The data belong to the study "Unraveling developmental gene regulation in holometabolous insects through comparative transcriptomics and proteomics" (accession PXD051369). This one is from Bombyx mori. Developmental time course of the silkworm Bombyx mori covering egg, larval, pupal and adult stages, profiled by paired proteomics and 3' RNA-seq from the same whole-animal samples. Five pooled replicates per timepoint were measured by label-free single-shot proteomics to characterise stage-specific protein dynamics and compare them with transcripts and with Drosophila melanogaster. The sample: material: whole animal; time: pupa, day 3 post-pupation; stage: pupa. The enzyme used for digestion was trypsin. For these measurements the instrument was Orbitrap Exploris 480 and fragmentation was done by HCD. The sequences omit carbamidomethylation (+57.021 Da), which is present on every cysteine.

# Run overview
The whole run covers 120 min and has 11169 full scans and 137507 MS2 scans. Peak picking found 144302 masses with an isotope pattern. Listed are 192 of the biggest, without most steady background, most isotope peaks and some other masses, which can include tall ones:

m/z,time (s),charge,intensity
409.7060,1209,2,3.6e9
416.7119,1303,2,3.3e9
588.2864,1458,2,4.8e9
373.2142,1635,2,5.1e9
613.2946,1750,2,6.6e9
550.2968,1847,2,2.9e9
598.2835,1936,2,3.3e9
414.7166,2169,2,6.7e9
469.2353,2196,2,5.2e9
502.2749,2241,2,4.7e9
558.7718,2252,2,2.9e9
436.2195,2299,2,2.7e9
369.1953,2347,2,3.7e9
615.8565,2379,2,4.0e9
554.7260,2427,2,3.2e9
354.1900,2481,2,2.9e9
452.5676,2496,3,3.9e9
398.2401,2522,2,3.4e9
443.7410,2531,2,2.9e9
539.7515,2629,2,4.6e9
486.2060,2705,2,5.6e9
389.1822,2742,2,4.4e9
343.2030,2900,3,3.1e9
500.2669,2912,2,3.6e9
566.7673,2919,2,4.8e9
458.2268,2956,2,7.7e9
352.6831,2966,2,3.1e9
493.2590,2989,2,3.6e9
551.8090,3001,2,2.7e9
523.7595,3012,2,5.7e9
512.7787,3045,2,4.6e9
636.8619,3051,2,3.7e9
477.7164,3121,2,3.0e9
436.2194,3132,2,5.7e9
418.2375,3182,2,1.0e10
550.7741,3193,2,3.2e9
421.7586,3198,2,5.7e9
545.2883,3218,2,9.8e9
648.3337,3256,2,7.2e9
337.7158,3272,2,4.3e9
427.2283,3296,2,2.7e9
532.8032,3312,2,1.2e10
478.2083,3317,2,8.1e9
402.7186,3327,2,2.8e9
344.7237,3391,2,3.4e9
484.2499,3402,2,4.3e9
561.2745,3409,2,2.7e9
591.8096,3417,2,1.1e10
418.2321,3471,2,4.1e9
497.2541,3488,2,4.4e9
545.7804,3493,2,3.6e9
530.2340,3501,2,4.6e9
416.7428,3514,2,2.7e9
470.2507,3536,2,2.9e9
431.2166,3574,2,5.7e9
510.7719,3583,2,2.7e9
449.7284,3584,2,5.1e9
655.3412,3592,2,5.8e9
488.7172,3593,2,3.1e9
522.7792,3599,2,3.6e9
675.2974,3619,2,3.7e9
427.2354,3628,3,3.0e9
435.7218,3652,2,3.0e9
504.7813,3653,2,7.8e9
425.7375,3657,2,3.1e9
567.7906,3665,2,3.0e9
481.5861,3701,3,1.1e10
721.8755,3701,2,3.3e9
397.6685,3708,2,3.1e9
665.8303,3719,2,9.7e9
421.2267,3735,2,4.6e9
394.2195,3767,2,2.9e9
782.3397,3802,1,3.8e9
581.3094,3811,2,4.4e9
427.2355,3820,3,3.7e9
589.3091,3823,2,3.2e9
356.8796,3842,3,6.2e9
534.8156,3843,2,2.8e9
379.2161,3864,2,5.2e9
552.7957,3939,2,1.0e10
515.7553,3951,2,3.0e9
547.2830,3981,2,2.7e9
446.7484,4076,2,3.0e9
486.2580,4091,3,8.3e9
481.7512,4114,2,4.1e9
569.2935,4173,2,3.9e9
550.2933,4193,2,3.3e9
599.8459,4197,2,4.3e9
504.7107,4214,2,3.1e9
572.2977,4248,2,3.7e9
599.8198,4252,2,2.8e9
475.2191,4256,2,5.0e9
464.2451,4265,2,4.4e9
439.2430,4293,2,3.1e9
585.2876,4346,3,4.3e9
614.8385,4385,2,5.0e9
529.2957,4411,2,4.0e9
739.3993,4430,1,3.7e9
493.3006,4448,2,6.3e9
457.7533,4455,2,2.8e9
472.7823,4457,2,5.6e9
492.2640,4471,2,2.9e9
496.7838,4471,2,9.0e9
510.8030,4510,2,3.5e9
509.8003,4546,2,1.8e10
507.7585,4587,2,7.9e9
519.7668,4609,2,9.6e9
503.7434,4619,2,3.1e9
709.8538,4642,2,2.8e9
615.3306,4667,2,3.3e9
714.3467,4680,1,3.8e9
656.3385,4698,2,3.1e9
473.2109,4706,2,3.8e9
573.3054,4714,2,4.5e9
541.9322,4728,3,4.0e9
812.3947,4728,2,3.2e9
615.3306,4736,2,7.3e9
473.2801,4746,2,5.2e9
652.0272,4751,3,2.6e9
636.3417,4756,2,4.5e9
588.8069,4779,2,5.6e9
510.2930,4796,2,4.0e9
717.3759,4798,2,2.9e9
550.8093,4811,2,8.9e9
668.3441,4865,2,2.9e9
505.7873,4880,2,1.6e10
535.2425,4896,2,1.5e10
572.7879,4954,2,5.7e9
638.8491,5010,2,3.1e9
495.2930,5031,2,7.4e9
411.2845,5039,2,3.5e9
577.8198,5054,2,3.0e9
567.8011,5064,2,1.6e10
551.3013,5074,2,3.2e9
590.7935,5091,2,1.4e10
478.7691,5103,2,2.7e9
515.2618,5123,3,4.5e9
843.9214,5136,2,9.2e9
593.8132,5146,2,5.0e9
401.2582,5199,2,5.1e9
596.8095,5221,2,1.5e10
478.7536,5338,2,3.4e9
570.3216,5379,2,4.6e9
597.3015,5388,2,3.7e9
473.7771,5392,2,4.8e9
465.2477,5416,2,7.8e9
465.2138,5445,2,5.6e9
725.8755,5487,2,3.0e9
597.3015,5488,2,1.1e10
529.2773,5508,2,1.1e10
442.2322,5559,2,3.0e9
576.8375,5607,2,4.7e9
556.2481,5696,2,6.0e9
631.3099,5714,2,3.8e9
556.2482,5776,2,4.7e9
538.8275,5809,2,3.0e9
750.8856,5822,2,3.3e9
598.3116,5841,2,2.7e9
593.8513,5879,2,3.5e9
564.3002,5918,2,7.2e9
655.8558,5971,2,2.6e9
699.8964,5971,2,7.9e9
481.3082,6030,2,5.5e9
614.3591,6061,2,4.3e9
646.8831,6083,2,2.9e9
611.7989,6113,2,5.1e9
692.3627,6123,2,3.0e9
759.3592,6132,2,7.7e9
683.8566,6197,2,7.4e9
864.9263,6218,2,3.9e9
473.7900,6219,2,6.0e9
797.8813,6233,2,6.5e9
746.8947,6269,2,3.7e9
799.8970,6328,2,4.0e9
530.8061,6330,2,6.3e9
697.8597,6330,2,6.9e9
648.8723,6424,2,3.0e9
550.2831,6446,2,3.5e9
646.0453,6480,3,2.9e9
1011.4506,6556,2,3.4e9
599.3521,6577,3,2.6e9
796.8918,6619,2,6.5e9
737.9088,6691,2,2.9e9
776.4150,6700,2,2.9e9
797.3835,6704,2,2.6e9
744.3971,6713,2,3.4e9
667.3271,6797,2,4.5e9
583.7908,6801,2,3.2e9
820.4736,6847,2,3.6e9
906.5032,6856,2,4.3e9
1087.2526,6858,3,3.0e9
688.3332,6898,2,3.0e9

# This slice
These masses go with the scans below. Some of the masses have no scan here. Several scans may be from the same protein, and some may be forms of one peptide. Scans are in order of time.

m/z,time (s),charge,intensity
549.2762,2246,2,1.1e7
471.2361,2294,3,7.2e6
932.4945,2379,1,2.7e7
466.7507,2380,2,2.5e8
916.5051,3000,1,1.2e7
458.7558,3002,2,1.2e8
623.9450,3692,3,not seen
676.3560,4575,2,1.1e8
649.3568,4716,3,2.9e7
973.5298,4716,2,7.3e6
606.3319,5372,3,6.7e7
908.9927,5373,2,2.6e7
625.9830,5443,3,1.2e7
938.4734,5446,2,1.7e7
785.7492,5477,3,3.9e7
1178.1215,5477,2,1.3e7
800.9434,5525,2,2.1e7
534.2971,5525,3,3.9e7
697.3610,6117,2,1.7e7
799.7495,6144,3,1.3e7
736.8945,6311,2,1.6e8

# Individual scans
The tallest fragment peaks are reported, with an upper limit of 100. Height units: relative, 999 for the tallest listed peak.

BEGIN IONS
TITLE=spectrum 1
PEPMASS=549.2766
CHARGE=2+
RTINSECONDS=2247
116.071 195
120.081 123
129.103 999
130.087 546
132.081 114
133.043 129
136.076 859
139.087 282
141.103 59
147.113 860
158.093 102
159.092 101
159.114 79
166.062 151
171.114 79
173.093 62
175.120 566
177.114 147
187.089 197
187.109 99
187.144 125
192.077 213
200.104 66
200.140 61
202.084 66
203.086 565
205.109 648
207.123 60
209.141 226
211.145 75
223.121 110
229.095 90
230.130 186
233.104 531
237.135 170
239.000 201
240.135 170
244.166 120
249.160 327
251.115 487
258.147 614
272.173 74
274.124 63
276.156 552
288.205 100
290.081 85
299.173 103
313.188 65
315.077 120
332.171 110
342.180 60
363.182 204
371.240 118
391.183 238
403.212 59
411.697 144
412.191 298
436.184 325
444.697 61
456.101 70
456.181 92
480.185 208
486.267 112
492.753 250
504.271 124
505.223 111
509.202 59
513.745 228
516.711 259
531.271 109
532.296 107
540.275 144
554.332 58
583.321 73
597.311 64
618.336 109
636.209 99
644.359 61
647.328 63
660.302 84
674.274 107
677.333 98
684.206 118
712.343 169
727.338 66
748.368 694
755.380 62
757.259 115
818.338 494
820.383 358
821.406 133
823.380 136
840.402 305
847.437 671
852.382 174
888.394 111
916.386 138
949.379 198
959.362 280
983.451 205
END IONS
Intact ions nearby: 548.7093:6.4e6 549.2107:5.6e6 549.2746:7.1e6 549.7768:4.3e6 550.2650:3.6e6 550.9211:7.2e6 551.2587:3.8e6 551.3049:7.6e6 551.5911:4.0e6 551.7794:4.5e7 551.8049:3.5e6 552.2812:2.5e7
Proposed peptide: [+42.0106]-AHVAQLCEK
Probability correct: 85%
Annotation: 147.113 y1 | 276.156 y2 | 436.184 y3 | 677.333 y5 | 748.368 y6 | 847.437 y7 | 492.753 y8^2+ | 251.115 b2 | 411.697 b7^2+ | 129.103 y1-H2O | 130.087 y1-NH3 | 258.147 y2-H2O | 660.302 y5-NH3 | 233.104 b2-H2O | 332.171 b3-H2O | 403.212 b4-H2O | 531.271 b5-H2O | 644.359 b6-H2O | 223.121 a2 | 540.275 parent-H2O^2+ | 299.173 int VAQ | 313.188 int AQL | 133.043 C(cam) immonium

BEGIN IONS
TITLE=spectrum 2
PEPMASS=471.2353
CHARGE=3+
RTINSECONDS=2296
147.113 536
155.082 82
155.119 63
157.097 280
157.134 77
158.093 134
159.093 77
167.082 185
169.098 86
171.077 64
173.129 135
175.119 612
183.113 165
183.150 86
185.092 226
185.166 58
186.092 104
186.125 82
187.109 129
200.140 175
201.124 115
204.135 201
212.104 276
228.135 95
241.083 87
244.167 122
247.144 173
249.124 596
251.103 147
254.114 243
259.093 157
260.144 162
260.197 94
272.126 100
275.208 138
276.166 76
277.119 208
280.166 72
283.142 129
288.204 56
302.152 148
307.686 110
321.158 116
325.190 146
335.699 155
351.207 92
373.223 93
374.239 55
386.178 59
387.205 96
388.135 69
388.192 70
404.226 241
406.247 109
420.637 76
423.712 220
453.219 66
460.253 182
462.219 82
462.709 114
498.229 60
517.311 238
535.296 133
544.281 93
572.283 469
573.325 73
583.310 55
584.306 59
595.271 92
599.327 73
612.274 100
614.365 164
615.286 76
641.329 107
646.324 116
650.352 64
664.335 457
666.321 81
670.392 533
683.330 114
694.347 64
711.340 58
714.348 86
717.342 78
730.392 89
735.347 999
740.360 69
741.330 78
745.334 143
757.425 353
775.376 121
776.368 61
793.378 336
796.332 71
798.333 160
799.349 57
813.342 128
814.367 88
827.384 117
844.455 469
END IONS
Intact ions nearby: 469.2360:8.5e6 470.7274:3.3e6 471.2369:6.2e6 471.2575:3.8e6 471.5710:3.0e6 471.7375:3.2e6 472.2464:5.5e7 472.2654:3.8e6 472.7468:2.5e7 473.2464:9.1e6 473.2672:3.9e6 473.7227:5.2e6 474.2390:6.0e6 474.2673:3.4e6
Proposed peptide: N[+0.9840]NRPEEGPLQTR
Probability correct: 70%
Alternative assignments: NN[+0.9840]RPEEGPLQTR, probability 20%
These differ only in where the modification sits.
Annotation (best match): 175.119 y1 | 276.166 y2 | 404.226 y3 | 517.311 y4 | 614.365 y5 | 307.686 y5^2+ | 386.178 b3 | 612.274 b5 | 798.333 b7 | 158.093 y1-NH3 | 583.310 y10-NH3^2+

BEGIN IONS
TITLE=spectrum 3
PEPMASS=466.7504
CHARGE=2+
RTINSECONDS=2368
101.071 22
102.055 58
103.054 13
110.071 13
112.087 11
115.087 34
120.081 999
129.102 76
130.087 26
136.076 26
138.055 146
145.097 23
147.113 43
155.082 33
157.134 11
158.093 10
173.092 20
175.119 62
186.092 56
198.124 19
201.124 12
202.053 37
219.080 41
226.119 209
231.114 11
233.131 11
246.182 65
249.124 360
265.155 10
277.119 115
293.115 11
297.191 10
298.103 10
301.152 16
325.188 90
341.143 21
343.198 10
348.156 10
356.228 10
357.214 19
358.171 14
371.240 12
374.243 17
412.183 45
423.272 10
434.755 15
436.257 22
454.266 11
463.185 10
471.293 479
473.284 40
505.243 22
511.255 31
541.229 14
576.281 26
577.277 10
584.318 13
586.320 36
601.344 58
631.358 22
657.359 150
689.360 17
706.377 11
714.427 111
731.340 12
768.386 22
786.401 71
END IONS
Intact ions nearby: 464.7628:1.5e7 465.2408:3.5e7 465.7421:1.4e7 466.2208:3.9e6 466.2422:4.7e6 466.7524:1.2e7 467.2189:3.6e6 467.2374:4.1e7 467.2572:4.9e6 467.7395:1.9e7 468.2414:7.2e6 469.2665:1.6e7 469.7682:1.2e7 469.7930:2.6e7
Proposed peptide: AM[+15.9949]LQANIR
Probability correct: 90%
Annotation: 175.119 y1 | 473.284 y4 | 601.344 y5 | 714.427 y6 | 219.080 b2 | 158.093 y1-NH3 | 584.318 y5-NH3 | 155.082 b2-CH4SO | 434.755 parent-CH4SO^2+ | 101.071 Q immonium | 112.087 R-NH3 immonium

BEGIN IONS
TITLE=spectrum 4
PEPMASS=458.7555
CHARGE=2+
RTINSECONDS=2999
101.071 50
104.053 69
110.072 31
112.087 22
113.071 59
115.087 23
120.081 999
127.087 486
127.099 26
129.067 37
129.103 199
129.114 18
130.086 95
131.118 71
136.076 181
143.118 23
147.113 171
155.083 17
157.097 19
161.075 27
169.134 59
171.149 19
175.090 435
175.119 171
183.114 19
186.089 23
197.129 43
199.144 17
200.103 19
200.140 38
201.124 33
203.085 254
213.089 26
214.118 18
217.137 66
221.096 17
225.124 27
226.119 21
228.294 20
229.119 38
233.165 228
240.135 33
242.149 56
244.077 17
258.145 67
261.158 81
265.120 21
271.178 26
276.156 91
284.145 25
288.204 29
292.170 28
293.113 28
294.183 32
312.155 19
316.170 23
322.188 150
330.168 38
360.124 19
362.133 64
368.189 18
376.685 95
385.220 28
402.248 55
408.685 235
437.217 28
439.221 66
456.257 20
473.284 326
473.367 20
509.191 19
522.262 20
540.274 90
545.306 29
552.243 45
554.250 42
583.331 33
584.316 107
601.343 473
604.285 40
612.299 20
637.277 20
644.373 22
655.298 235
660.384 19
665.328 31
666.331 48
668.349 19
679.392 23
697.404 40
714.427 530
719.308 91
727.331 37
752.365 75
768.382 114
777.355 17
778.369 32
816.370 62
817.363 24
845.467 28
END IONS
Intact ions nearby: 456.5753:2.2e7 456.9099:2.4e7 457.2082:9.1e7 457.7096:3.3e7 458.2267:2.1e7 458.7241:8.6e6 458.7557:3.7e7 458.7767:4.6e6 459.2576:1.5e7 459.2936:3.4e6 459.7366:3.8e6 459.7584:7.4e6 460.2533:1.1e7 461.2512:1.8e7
Relative to scan 3, this peptide measures about 15.99 Da lighter. Recurring here: that scan's y1, y4, y5 and y6. Shifted by that mass: scan 3's b2 to 203.085.
Proposed peptide: AMLQANIR
Probability correct: 99%
Annotation: 175.119 y1 | 288.204 y2 | 402.248 y3 | 473.284 y4 | 601.343 y5 | 714.427 y6 | 845.467 y7 | 203.085 b2 | 316.170 b3 | 271.178 y2-NH3 | 385.220 y3-NH3 | 456.257 y4-NH3 | 584.316 y5-NH3 | 697.404 y6-NH3 | 175.090 a2 | 101.071 Q immonium | 104.053 M immonium | 112.087 R-NH3 immonium | 129.114 R immonium

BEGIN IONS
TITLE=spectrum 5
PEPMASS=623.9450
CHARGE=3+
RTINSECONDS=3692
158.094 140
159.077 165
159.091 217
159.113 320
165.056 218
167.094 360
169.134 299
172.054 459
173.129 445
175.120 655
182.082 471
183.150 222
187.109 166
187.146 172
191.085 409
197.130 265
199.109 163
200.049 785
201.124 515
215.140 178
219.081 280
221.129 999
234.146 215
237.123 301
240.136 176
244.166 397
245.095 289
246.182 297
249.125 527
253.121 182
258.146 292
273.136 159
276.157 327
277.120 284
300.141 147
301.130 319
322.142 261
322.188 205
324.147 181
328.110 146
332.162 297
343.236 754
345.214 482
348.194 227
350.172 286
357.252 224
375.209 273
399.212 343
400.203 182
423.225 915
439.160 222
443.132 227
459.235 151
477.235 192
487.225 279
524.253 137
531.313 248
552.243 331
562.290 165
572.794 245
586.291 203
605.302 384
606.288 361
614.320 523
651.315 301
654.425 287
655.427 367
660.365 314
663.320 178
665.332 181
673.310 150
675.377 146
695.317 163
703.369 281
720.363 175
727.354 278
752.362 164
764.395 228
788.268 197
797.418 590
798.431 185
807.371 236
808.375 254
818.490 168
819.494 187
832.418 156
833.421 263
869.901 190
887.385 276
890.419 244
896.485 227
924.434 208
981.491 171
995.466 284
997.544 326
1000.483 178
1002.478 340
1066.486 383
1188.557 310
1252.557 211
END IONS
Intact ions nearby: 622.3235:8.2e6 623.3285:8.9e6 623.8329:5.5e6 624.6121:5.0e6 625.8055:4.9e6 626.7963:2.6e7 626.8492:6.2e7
Proposed peptide: MSVYHWSM[+15.9949]EGDSTPVK
Probability correct: 90%
Annotation: 246.182 y2 | 343.236 y3 | 531.313 y5 | 703.369 y7 | 832.418 y8 | 1066.486 y10 | 1252.557 y11 | 695.317 y12^2+ | 869.901 y15^2+ | 219.081 b2 | 1002.478 y10-CH4SO | 1188.557 y11-CH4SO | 300.141 b3-H2O | 191.085 a2 | 159.091 W immonium
Likely interfering peptide: TFTVHADDLVK/2 at m/z 623.33, with 249.125 b2 | 350.172 b3 | 660.365 y6 | 797.418 y7 | 896.485 y8 | 997.544 y9 | 1000.483 b9

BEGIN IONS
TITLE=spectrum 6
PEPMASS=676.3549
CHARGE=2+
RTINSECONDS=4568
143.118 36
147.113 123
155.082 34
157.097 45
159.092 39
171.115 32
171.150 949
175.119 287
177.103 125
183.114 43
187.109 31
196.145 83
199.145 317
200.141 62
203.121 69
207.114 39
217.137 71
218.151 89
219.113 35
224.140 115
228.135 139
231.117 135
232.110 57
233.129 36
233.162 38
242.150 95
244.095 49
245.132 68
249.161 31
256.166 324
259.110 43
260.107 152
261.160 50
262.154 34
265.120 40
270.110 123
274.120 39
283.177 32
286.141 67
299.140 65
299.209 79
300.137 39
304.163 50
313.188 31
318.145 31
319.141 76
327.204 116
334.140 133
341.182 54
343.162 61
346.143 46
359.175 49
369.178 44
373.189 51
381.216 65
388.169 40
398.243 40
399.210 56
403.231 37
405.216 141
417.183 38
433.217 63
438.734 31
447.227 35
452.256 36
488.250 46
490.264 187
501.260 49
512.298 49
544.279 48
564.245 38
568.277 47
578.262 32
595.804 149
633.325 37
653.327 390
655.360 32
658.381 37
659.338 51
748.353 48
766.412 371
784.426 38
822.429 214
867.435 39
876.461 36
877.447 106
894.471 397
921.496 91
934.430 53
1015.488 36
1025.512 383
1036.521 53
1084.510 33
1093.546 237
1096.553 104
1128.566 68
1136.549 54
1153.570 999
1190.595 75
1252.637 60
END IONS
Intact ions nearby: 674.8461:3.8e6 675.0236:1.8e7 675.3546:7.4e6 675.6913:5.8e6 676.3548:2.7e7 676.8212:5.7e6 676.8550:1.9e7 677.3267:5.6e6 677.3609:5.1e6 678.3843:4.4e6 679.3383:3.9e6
Proposed peptide: VVGAMQLYSVER
Probability correct: 99%
Annotation: 175.119 y1 | 304.163 y2 | 403.231 y3 | 490.264 y4 | 653.327 y5 | 766.412 y6 | 894.471 y7 | 1025.512 y8 | 1096.553 y9 | 1153.570 y10 | 1252.637 y11 | 199.145 b2 | 256.166 b3 | 327.204 b4 | 876.461 y7-H2O | 877.447 y7-NH3 | 438.734 y7-H2O^2+ | 1136.549 y10-NH3 | 171.150 a2 | 299.209 a4 | 157.097 int VG | 187.109 int SV | 228.135 int VGA | 242.150 int QL | 260.107 int MQ | 359.175 int VGAM | 373.189 int MQL | 388.169 int GAMQ | 405.216 int QLY

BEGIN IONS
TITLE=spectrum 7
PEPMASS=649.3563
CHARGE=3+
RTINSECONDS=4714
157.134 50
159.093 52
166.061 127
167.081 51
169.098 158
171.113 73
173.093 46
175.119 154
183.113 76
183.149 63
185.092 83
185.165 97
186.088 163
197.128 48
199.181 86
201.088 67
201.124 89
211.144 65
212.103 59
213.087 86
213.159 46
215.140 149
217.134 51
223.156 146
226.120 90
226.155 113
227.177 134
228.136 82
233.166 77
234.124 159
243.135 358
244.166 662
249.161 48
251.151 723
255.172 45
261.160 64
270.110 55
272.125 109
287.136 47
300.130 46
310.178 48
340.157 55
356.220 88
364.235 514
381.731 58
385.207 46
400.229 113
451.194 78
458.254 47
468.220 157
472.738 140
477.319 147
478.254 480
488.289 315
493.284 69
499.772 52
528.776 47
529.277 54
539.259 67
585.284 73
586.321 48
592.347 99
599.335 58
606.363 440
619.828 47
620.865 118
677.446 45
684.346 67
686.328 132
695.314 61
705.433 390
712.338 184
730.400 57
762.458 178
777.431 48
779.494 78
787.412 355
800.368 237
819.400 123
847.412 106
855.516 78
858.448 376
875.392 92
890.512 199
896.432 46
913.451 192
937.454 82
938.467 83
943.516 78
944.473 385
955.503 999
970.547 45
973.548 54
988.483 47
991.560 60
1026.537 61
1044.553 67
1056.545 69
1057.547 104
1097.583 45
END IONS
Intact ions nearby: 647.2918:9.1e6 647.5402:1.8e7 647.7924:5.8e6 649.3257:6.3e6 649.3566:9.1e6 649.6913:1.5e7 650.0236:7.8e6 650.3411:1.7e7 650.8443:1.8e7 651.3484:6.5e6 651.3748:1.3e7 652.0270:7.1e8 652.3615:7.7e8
Proposed peptide: LHIIEVGQTPAGNQPFPK
Probability correct: 99%
Annotation: 244.166 y2 | 488.289 y4 | 787.412 y7 | 858.448 y8 | 955.503 y9 | 478.254 y9^2+ | 1056.545 y10 | 528.776 y10^2+ | 251.151 b2 | 364.235 b3 | 477.319 b4 | 606.363 b5 | 705.433 b6 | 762.458 b7 | 381.731 b7^2+ | 890.512 b8 | 991.560 b9 | 226.155 y2-H2O | 973.548 b9-H2O | 223.156 a2 | 169.098 int PA | 186.088 int GQ | 199.181 int II-CO | 215.140 int IE-CO | 226.120 int QP | 227.177 int II | 243.135 int IE | 287.136 int GQT | 300.130 int GNQ | 356.220 int IIE | 468.220 int PAGNQ | 529.277 y10^2+ iso1

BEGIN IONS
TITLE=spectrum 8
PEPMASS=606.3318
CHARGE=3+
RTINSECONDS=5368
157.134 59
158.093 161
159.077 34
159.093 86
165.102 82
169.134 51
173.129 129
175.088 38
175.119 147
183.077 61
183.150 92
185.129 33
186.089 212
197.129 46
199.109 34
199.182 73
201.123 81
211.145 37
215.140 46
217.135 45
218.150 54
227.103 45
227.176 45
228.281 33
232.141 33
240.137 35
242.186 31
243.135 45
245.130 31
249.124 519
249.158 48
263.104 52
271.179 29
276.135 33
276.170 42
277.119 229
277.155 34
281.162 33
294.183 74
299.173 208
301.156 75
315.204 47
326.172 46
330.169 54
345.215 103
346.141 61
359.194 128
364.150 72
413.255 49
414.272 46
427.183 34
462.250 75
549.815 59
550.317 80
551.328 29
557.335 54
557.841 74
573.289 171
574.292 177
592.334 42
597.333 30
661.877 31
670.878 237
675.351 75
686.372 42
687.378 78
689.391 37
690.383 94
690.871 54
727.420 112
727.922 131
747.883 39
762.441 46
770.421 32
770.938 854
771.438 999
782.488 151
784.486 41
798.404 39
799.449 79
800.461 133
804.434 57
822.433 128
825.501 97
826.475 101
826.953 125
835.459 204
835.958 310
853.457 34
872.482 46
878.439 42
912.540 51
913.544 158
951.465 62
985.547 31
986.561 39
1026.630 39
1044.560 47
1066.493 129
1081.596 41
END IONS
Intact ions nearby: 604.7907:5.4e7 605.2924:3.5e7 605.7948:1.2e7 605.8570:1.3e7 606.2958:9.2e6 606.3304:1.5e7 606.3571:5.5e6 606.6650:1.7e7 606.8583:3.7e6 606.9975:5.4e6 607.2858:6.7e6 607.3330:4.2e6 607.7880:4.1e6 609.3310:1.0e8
Proposed peptide: FESLELCRPVLLQGR
Probability correct: 99%
Annotation: 175.119 y1 | 232.141 y2 | 782.488 y7 | 549.815 y9^2+ | 670.878 y11^2+ | 727.420 y12^2+ | 770.938 y13^2+ | 835.459 y14^2+ | 277.119 b2 | 364.150 b3 | 158.093 y1-NH3 | 1081.596 y9-NH3 | 661.877 y11-H2O^2+ | 346.141 b3-H2O | 249.124 a2 | 330.169 int ESL | 550.317 y9^2+ iso1 | 727.922 y12^2+ iso1 | 771.438 y13^2+ iso1 | 835.958 y14^2+ iso1
Likely interfering peptide: NALILLPEEAK/2 at m/z 605.86, with 186.089 b2 | 218.150 y2 | 299.173 b3 | 573.289 y5 | 686.372 y6 | 912.540 y8

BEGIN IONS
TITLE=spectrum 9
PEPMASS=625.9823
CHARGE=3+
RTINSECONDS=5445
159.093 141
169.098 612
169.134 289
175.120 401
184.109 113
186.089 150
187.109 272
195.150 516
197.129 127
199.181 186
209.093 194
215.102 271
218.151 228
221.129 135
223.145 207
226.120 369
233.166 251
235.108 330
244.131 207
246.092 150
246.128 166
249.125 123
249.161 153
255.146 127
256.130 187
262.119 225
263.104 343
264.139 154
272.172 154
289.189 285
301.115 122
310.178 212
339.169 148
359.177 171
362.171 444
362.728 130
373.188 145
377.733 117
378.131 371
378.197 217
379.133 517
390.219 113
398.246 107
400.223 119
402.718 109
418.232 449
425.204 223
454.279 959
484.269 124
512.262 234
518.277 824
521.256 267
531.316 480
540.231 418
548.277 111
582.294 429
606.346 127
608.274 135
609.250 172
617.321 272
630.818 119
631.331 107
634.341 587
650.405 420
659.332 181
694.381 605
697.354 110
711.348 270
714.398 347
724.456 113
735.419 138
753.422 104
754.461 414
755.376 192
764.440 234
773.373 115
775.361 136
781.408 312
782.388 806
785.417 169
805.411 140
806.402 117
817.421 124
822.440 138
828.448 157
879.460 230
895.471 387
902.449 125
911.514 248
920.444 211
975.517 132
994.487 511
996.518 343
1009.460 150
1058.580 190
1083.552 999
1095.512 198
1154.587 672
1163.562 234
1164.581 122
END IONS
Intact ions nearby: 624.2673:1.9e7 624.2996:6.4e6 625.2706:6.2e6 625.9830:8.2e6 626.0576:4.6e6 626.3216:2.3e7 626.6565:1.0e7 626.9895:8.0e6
Proposed peptide: KFNMLFTN[+0.9840]GQYIEAAK
Probability correct: 90%
Annotation: 218.151 y2 | 289.189 y3 | 418.232 y4 | 531.316 y5 | 694.381 y6 | 822.440 y7 | 879.460 y8 | 994.487 y9 | 548.277 y10^2+ | 390.219 b3 | 521.256 b4 | 634.341 b5 | 781.408 b6 | 400.223 y4-H2O | 805.411 y7-NH3 | 402.718 y7-H2O^2+ | 373.188 b3-NH3 | 617.321 b5-NH3 | 606.346 a5 | 301.115 int N[+0.9840]GQ | 359.177 int NML

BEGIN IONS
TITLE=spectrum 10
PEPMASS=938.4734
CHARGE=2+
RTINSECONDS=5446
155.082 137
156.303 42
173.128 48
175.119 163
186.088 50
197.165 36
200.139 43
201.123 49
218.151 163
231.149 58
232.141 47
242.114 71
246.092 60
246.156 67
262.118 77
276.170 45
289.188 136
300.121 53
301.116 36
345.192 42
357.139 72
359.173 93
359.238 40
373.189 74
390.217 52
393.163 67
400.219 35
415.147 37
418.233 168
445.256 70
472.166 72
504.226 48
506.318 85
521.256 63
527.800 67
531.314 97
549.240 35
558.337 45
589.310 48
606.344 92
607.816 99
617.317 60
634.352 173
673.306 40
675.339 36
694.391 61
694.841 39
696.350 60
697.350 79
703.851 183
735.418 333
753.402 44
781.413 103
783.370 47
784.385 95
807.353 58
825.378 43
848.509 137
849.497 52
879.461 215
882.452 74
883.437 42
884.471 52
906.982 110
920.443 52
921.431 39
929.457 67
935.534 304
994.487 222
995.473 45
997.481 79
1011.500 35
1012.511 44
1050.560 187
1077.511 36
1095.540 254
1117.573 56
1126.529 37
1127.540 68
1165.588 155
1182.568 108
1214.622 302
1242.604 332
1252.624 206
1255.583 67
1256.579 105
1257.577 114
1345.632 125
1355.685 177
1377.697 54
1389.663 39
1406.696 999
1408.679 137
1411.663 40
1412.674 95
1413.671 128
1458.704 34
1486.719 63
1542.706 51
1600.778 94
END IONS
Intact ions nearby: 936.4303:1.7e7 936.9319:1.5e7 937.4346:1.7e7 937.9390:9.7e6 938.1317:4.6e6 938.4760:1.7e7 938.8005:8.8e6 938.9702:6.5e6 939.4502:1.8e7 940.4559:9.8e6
Same neutral mass as scan 9, in a different charge state and at about the same time. The peaks in common include scan 9's b4, b6, y2, y3, y4, y5, y8 and y9.
Proposed peptide: KFNMLFTN[+0.9840]GQYIEAAK
Probability correct: 99%
Annotation: 218.151 y2 | 289.188 y3 | 418.233 y4 | 531.314 y5 | 879.461 y8 | 994.487 y9 | 1095.540 y10 | 1242.604 y11 | 1355.685 y12 | 1486.719 y13 | 1600.778 y14 | 276.170 b2 | 390.217 b3 | 521.256 b4 | 781.413 b6 | 882.452 b7 | 997.481 b8 | 1182.568 b10 | 1345.632 b11 | 673.306 b11^2+ | 1458.704 b12 | 200.139 y2-H2O | 201.123 y2-NH3 | 400.219 y4-H2O | 1077.511 y10-H2O | 373.189 b3-NH3 | 504.226 b4-NH3 | 617.317 b5-NH3 | 929.457 parent-H2O^2+ | 301.116 int N[+0.9840]GQ | 359.173 int NML | 393.163 int FNM

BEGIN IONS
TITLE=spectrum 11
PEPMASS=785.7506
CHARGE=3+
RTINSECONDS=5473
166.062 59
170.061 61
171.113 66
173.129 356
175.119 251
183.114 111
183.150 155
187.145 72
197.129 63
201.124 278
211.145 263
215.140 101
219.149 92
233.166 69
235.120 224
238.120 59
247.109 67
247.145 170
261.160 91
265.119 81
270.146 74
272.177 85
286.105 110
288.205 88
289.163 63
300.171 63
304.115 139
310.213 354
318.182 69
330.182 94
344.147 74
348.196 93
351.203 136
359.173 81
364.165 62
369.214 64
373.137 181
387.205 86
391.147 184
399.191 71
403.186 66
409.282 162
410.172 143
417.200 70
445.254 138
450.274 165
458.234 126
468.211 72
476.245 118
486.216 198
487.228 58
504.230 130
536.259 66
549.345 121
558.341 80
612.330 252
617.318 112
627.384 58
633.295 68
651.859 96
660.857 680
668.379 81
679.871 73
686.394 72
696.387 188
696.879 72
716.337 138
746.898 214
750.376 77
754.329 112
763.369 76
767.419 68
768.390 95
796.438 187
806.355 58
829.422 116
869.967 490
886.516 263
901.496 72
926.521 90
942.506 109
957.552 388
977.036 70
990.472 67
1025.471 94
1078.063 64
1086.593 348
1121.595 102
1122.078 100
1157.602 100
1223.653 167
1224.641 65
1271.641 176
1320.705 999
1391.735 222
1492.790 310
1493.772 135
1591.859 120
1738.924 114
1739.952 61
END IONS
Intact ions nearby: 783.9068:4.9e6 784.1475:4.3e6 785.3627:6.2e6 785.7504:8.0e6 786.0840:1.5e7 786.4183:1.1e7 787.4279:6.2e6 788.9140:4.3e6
Proposed peptide: ISSDTIFVTAPHEATGGIIGVNR
Probability correct: 99%
Annotation: 175.119 y1 | 289.163 y2 | 445.254 y4 | 558.341 y5 | 886.516 y9 | 957.552 y10 | 1086.593 y11 | 1223.653 y12 | 612.330 y12^2+ | 1320.705 y13 | 660.857 y13^2+ | 1391.735 y14 | 1492.790 y15 | 746.898 y15^2+ | 1591.859 y16 | 796.438 y16^2+ | 1738.924 y17 | 869.967 y17^2+ | 926.521 y18^2+ | 977.036 y19^2+ | 1078.063 y21^2+ | 201.124 b2 | 403.186 b4 | 504.230 b5 | 617.318 b6 | 651.859 y13-H2O^2+ | 183.114 b2-H2O | 270.146 b3-H2O | 486.216 b5-H2O | 173.129 a2 | 171.113 int GI | 187.145 int TI-CO | 197.129 int TI-H2O | 215.140 int TI | 219.149 int FV-CO | 233.166 int IF-CO | 235.120 int PH | 247.145 int FV | 261.160 int IF | 286.105 int SDT-H2O | 304.115 int SDT | 364.165 int PHE | 369.214 int VTAP | 391.147 int SSDT | 417.200 int SDTI

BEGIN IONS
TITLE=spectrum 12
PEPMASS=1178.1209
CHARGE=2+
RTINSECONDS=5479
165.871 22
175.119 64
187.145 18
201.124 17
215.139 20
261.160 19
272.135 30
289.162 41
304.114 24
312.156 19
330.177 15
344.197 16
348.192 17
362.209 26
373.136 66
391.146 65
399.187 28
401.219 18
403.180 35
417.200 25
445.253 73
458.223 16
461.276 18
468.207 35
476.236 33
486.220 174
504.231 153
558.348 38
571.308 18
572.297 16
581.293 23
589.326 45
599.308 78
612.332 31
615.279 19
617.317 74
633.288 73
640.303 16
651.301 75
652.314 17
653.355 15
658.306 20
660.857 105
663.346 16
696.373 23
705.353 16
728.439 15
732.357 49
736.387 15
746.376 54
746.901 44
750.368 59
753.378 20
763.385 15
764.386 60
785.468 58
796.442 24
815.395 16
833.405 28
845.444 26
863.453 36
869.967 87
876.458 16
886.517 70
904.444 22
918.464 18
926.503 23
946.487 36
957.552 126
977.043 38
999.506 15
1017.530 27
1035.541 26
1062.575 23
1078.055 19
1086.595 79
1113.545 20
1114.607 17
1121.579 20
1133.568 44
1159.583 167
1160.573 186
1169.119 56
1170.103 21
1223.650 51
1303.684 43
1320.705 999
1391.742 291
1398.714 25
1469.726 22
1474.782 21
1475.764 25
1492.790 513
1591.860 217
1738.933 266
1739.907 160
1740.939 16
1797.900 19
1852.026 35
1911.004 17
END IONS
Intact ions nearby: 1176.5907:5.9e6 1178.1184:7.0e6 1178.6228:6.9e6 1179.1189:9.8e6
The same neutral mass as scan 11, in a different charge state and at about the same time. Recurring here: that scan's y15^2+, y16, y16^2+, y17, y17^2+, y18^2+, y19^2+ and y21^2+.
Proposed peptide: ISSDTIFVTAPHEATGGIIGVNR
Probability correct: 99%
Annotation: 175.119 y1 | 289.162 y2 | 445.253 y4 | 728.439 y7 | 785.468 y8 | 886.517 y9 | 957.552 y10 | 1086.595 y11 | 1223.650 y12 | 612.332 y12^2+ | 1320.705 y13 | 660.857 y13^2+ | 1391.742 y14 | 696.373 y14^2+ | 1492.790 y15 | 746.901 y15^2+ | 1591.860 y16 | 796.442 y16^2+ | 1738.933 y17 | 869.967 y17^2+ | 1852.026 y18 | 926.503 y18^2+ | 977.043 y19^2+ | 1078.055 y21^2+ | 1121.579 y22^2+ | 201.124 b2 | 403.180 b4 | 504.231 b5 | 617.317 b6 | 764.386 b7 | 863.453 b8 | 1035.541 b10 | 1469.726 b14 | 1797.900 b18 | 1911.004 b19 | 272.135 y2-NH3 | 1303.684 y13-NH3 | 1474.782 y15-H2O | 1475.764 y15-NH3 | 486.220 b5-H2O | 599.308 b6-H2O | 746.376 b7-H2O | 845.444 b8-H2O | 946.487 b9-H2O | 1017.530 b10-H2O | 476.236 a5 | 736.387 a7 | 1169.119 parent-H2O^2+ | 187.145 int TI-CO | 215.139 int TI | 261.160 int IF | 304.114 int SDT | 344.197 int TIF-H2O | 348.192 int FVT | 362.209 int TIF | 391.146 int SSDT | 417.200 int SDTI | 461.276 int TIFV

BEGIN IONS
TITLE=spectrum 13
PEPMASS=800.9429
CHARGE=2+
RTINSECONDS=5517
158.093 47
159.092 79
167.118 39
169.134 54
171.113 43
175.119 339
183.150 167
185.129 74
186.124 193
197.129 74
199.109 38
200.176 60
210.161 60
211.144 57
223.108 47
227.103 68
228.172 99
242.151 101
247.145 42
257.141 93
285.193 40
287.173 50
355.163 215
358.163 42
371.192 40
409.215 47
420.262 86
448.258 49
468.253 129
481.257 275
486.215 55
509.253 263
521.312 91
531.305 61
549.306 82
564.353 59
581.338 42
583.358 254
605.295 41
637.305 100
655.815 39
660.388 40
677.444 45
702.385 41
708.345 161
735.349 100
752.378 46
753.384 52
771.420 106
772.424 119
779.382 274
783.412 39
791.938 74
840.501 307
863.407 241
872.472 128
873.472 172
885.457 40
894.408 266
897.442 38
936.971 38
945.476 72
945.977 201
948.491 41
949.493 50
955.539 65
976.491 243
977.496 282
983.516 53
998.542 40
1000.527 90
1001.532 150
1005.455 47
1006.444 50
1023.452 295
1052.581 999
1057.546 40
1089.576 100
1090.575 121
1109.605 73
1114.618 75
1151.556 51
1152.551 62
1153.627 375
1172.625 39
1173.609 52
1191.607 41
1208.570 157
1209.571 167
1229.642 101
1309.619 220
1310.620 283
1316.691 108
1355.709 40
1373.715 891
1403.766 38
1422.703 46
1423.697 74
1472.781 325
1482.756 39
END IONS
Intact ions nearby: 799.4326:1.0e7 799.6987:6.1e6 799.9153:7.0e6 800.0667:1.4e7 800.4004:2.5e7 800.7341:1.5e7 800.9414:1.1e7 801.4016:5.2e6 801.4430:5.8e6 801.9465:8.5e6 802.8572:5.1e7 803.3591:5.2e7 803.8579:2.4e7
Proposed peptide: KVGYTPDYIYLLR
Probability correct: 99%
Annotation: 175.119 y1 | 564.353 y4 | 677.444 y5 | 840.501 y6 | 1052.581 y8 | 1153.627 y9 | 1316.691 y10 | 1373.715 y11 | 1472.781 y12 | 228.172 b2 | 285.193 b3 | 448.258 b4 | 549.306 b5 | 158.093 y1-NH3 | 1355.709 y11-H2O | 210.161 b2-H2O | 211.144 b2-NH3 | 200.176 a2 | 420.262 a4 | 521.312 a5 | 791.938 parent-H2O^2+

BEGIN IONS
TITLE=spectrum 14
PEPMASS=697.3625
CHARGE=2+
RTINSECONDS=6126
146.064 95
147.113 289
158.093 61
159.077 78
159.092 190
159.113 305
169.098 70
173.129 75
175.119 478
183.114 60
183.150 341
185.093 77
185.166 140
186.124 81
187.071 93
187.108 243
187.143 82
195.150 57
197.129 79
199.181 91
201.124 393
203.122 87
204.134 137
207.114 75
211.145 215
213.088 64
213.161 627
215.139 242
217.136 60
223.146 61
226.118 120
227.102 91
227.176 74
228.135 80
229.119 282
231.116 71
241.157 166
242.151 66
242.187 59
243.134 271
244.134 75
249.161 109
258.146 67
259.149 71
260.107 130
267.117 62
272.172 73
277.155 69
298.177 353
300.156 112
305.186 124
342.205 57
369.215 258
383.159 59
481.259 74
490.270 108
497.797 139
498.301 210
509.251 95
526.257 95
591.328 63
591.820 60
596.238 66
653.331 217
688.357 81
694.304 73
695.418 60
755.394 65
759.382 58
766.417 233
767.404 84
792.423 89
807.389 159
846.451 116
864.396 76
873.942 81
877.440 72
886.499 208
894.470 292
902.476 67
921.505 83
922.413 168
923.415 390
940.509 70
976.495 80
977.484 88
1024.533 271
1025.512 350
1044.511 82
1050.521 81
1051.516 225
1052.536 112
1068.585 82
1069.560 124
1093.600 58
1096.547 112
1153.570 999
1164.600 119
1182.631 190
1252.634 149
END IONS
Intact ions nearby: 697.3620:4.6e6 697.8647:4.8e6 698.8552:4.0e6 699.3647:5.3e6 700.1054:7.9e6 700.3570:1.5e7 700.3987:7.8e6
Compared with scan 6, the neutral mass is about 42.02 Da heavier. The peaks in common include scan 6's y4, y5, y6, y7, y8, y9, y10 and y11. Shifted by that mass: that scan's b2 to 241.157, b3 to 298.177, b4 to 369.215.
Proposed peptide: [+42.0106]-VVGAMQLYSVER
Probability correct: 85%
Annotation: 175.119 y1 | 490.270 y4 | 653.331 y5 | 766.417 y6 | 894.470 y7 | 1025.512 y8 | 1096.547 y9 | 1153.570 y10 | 1252.634 y11 | 241.157 b2 | 298.177 b3 | 369.215 b4 | 158.093 y1-NH3 | 877.440 y7-NH3 | 223.146 b2-H2O | 213.161 a2 | 688.357 parent-H2O^2+ | 228.135 int VGA | 260.107 int GAM

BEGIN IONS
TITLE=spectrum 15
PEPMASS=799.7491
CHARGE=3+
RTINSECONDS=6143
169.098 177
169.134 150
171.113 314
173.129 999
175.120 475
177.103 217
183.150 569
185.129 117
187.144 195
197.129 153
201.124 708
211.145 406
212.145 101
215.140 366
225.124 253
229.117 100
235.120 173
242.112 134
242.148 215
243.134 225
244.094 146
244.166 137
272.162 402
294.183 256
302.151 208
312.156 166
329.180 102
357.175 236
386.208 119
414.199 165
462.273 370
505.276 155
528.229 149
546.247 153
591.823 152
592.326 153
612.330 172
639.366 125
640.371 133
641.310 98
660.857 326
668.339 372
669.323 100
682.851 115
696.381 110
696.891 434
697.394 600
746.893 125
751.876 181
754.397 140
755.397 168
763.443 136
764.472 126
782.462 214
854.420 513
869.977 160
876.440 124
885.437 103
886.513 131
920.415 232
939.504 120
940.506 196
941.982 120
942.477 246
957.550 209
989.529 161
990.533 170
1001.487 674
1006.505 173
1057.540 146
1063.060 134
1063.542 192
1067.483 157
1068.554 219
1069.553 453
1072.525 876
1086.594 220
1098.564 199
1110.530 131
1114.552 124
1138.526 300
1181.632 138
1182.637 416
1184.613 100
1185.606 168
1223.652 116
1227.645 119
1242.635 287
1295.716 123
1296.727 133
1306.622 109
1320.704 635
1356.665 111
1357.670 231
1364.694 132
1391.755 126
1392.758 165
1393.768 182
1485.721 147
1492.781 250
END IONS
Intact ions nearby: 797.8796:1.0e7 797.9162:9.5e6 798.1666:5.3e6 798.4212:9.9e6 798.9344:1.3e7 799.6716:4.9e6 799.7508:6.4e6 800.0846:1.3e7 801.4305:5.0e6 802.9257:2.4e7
Against scan 11, this peptide measures about 42.00 Da heavier. Shared peaks include scan 11's y12, y12^2+, y13, y13^2+, y14, y15, y15^2+ and y17^2+.
Proposed peptide: [+42.0106]-ISSDTIFVTAPHEATGGIIGVNR
Probability correct: 85%
Annotation: 175.120 y1 | 886.513 y9 | 957.550 y10 | 1086.594 y11 | 1223.652 y12 | 612.330 y12^2+ | 1320.704 y13 | 660.857 y13^2+ | 1391.755 y14 | 696.381 y14^2+ | 1492.781 y15 | 746.893 y15^2+ | 869.977 y17^2+ | 243.134 b2 | 546.247 b5 | 1006.505 b9 | 1069.553 y11-NH3 | 225.124 b2-H2O | 312.156 b3-H2O | 528.229 b5-H2O | 641.310 b6-H2O | 215.140 a2 | 272.162 int VTA | 1392.758 y14 iso1 | 1393.768 y14 iso2

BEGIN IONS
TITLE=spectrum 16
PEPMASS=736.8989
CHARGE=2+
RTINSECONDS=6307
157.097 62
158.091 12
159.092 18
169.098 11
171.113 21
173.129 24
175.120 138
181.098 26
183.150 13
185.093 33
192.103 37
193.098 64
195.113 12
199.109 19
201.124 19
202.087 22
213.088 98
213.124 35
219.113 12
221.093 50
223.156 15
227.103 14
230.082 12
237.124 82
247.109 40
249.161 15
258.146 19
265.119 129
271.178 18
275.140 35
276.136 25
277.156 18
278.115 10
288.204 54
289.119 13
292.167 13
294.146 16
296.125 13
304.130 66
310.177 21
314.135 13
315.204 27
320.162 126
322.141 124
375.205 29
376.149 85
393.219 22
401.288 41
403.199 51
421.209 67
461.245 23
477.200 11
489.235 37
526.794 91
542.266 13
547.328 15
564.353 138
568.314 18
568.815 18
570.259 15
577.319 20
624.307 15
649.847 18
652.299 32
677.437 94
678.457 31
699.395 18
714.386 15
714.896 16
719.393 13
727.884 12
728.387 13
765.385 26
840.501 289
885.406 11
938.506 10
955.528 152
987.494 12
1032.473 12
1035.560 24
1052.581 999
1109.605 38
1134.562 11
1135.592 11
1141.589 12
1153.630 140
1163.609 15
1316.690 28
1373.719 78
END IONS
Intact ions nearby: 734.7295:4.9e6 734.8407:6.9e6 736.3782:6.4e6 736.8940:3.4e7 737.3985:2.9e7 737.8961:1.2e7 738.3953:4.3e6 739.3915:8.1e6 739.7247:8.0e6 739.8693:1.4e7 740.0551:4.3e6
Compared with scan 13, this peptide measures about 128.09 Da lighter. Recurring here: scan 13's y1, y4, y5, y6, y8, y9, y10 and y11. Shifted by that mass: scan 13's b4 to 320.162 (b3 here), b5 to 421.209 (b4 here).
Proposed peptide: VGYTPDYIYLLR
Probability correct: 90%
Annotation: 175.120 y1 | 288.204 y2 | 401.288 y3 | 564.353 y4 | 677.437 y5 | 840.501 y6 | 955.528 y7 | 1052.581 y8 | 526.794 y8^2+ | 1153.630 y9 | 577.319 y9^2+ | 1316.690 y10 | 1373.719 y11 | 157.097 b2 | 320.162 b3 | 421.209 b4 | 158.091 y1-NH3 | 271.178 y2-NH3 | 547.328 y4-NH3 | 938.506 y7-NH3 | 1035.560 y8-NH3 | 568.314 y9-H2O^2+ | 649.847 y10-H2O^2+ | 403.199 b4-H2O | 292.167 a3 | 727.884 parent-H2O^2+ | 728.387 parent-NH3^2+ | 171.113 int TP-CO | 181.098 int TP-H2O | 185.093 int PD-CO | 193.098 int GY-CO | 199.109 int TP | 213.088 int PD | 221.093 int GY | 237.124 int YT-CO | 247.109 int YT-H2O | 249.161 int YI-CO | 265.119 int YT | 277.156 int YI | 296.125 int TPD-H2O | 304.130 int GYT-H2O | 314.135 int TPD | 322.141 int GYT | 376.149 int PDY | 477.200 int YTPD | 489.235 int PDYI | 652.299 int PDYIY | 765.385 int PDYIYL | 568.815 y9-H2O^2+ iso1

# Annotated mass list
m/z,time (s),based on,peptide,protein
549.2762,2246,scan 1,[+42.0106]-AHVAQLCEK,Clathrin heavy chain (A0A8R2GAS2)
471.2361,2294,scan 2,N[+0.9840]NRPEEGPLQTR (site uncertain),Clathrin heavy chain (A0A8R2GAS2)
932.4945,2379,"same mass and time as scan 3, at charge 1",AM[+15.9949]LQANIR,Clathrin heavy chain (A0A8R2GAS2)
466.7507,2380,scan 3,AM[+15.9949]LQANIR,Clathrin heavy chain (A0A8R2GAS2)
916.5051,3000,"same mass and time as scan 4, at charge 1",AMLQANIR,Clathrin heavy chain (A0A8R2GAS2)
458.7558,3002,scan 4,AMLQANIR,Clathrin heavy chain (A0A8R2GAS2)
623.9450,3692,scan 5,MSVYHWSM[+15.9949]EGDSTPVK,Clathrin heavy chain (A0A8R2GAS2)
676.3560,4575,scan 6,VVGAMQLYSVER,Clathrin heavy chain (A0A8R2GAS2)
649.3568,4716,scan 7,LHIIEVGQTPAGNQPFPK,Clathrin heavy chain (A0A8R2GAS2)
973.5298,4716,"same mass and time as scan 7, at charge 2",LHIIEVGQTPAGNQPFPK,Clathrin heavy chain (A0A8R2GAS2)
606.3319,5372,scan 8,FESLELCRPVLLQGR,Clathrin heavy chain (A0A8R2GAS2)
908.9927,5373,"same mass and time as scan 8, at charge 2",FESLELCRPVLLQGR,Clathrin heavy chain (A0A8R2GAS2)
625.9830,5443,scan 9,KFNMLFTN[+0.9840]GQYIEAAK,Clathrin heavy chain (A0A8R2GAS2)
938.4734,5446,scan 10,KFNMLFTN[+0.9840]GQYIEAAK,Clathrin heavy chain (A0A8R2GAS2)
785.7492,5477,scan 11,ISSDTIFVTAPHEATGGIIGVNR,Clathrin heavy chain (A0A8R2GAS2)
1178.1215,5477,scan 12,ISSDTIFVTAPHEATGGIIGVNR,Clathrin heavy chain (A0A8R2GAS2)
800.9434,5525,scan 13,KVGYTPDYIYLLR,Clathrin heavy chain (A0A8R2GAS2)
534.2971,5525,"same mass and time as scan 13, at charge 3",KVGYTPDYIYLLR,Clathrin heavy chain (A0A8R2GAS2)
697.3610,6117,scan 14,[+42.0106]-VVGAMQLYSVER,Clathrin heavy chain (A0A8R2GAS2)
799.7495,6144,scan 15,[+42.0106]-ISSDTIFVTAPHEATGGIIGVNR,Clathrin heavy chain (A0A8R2GAS2)
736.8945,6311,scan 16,VGYTPDYIYLLR,Clathrin heavy chain (A0A8R2GAS2)

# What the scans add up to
- Scans 1, 2, 3, 4, 5, 6, 7, 8, 9, 10, 11, 12, 13, 14, 15 and 16: 11 peptides of Clathrin heavy chain (100233163, A0A8R2GAS2). These scans cover residues 131-146, 183-194, 234-251, 304-326, 373-388, 436-450, 513-525, 578-589, 617-625 and 675-682 of its 1681 residues.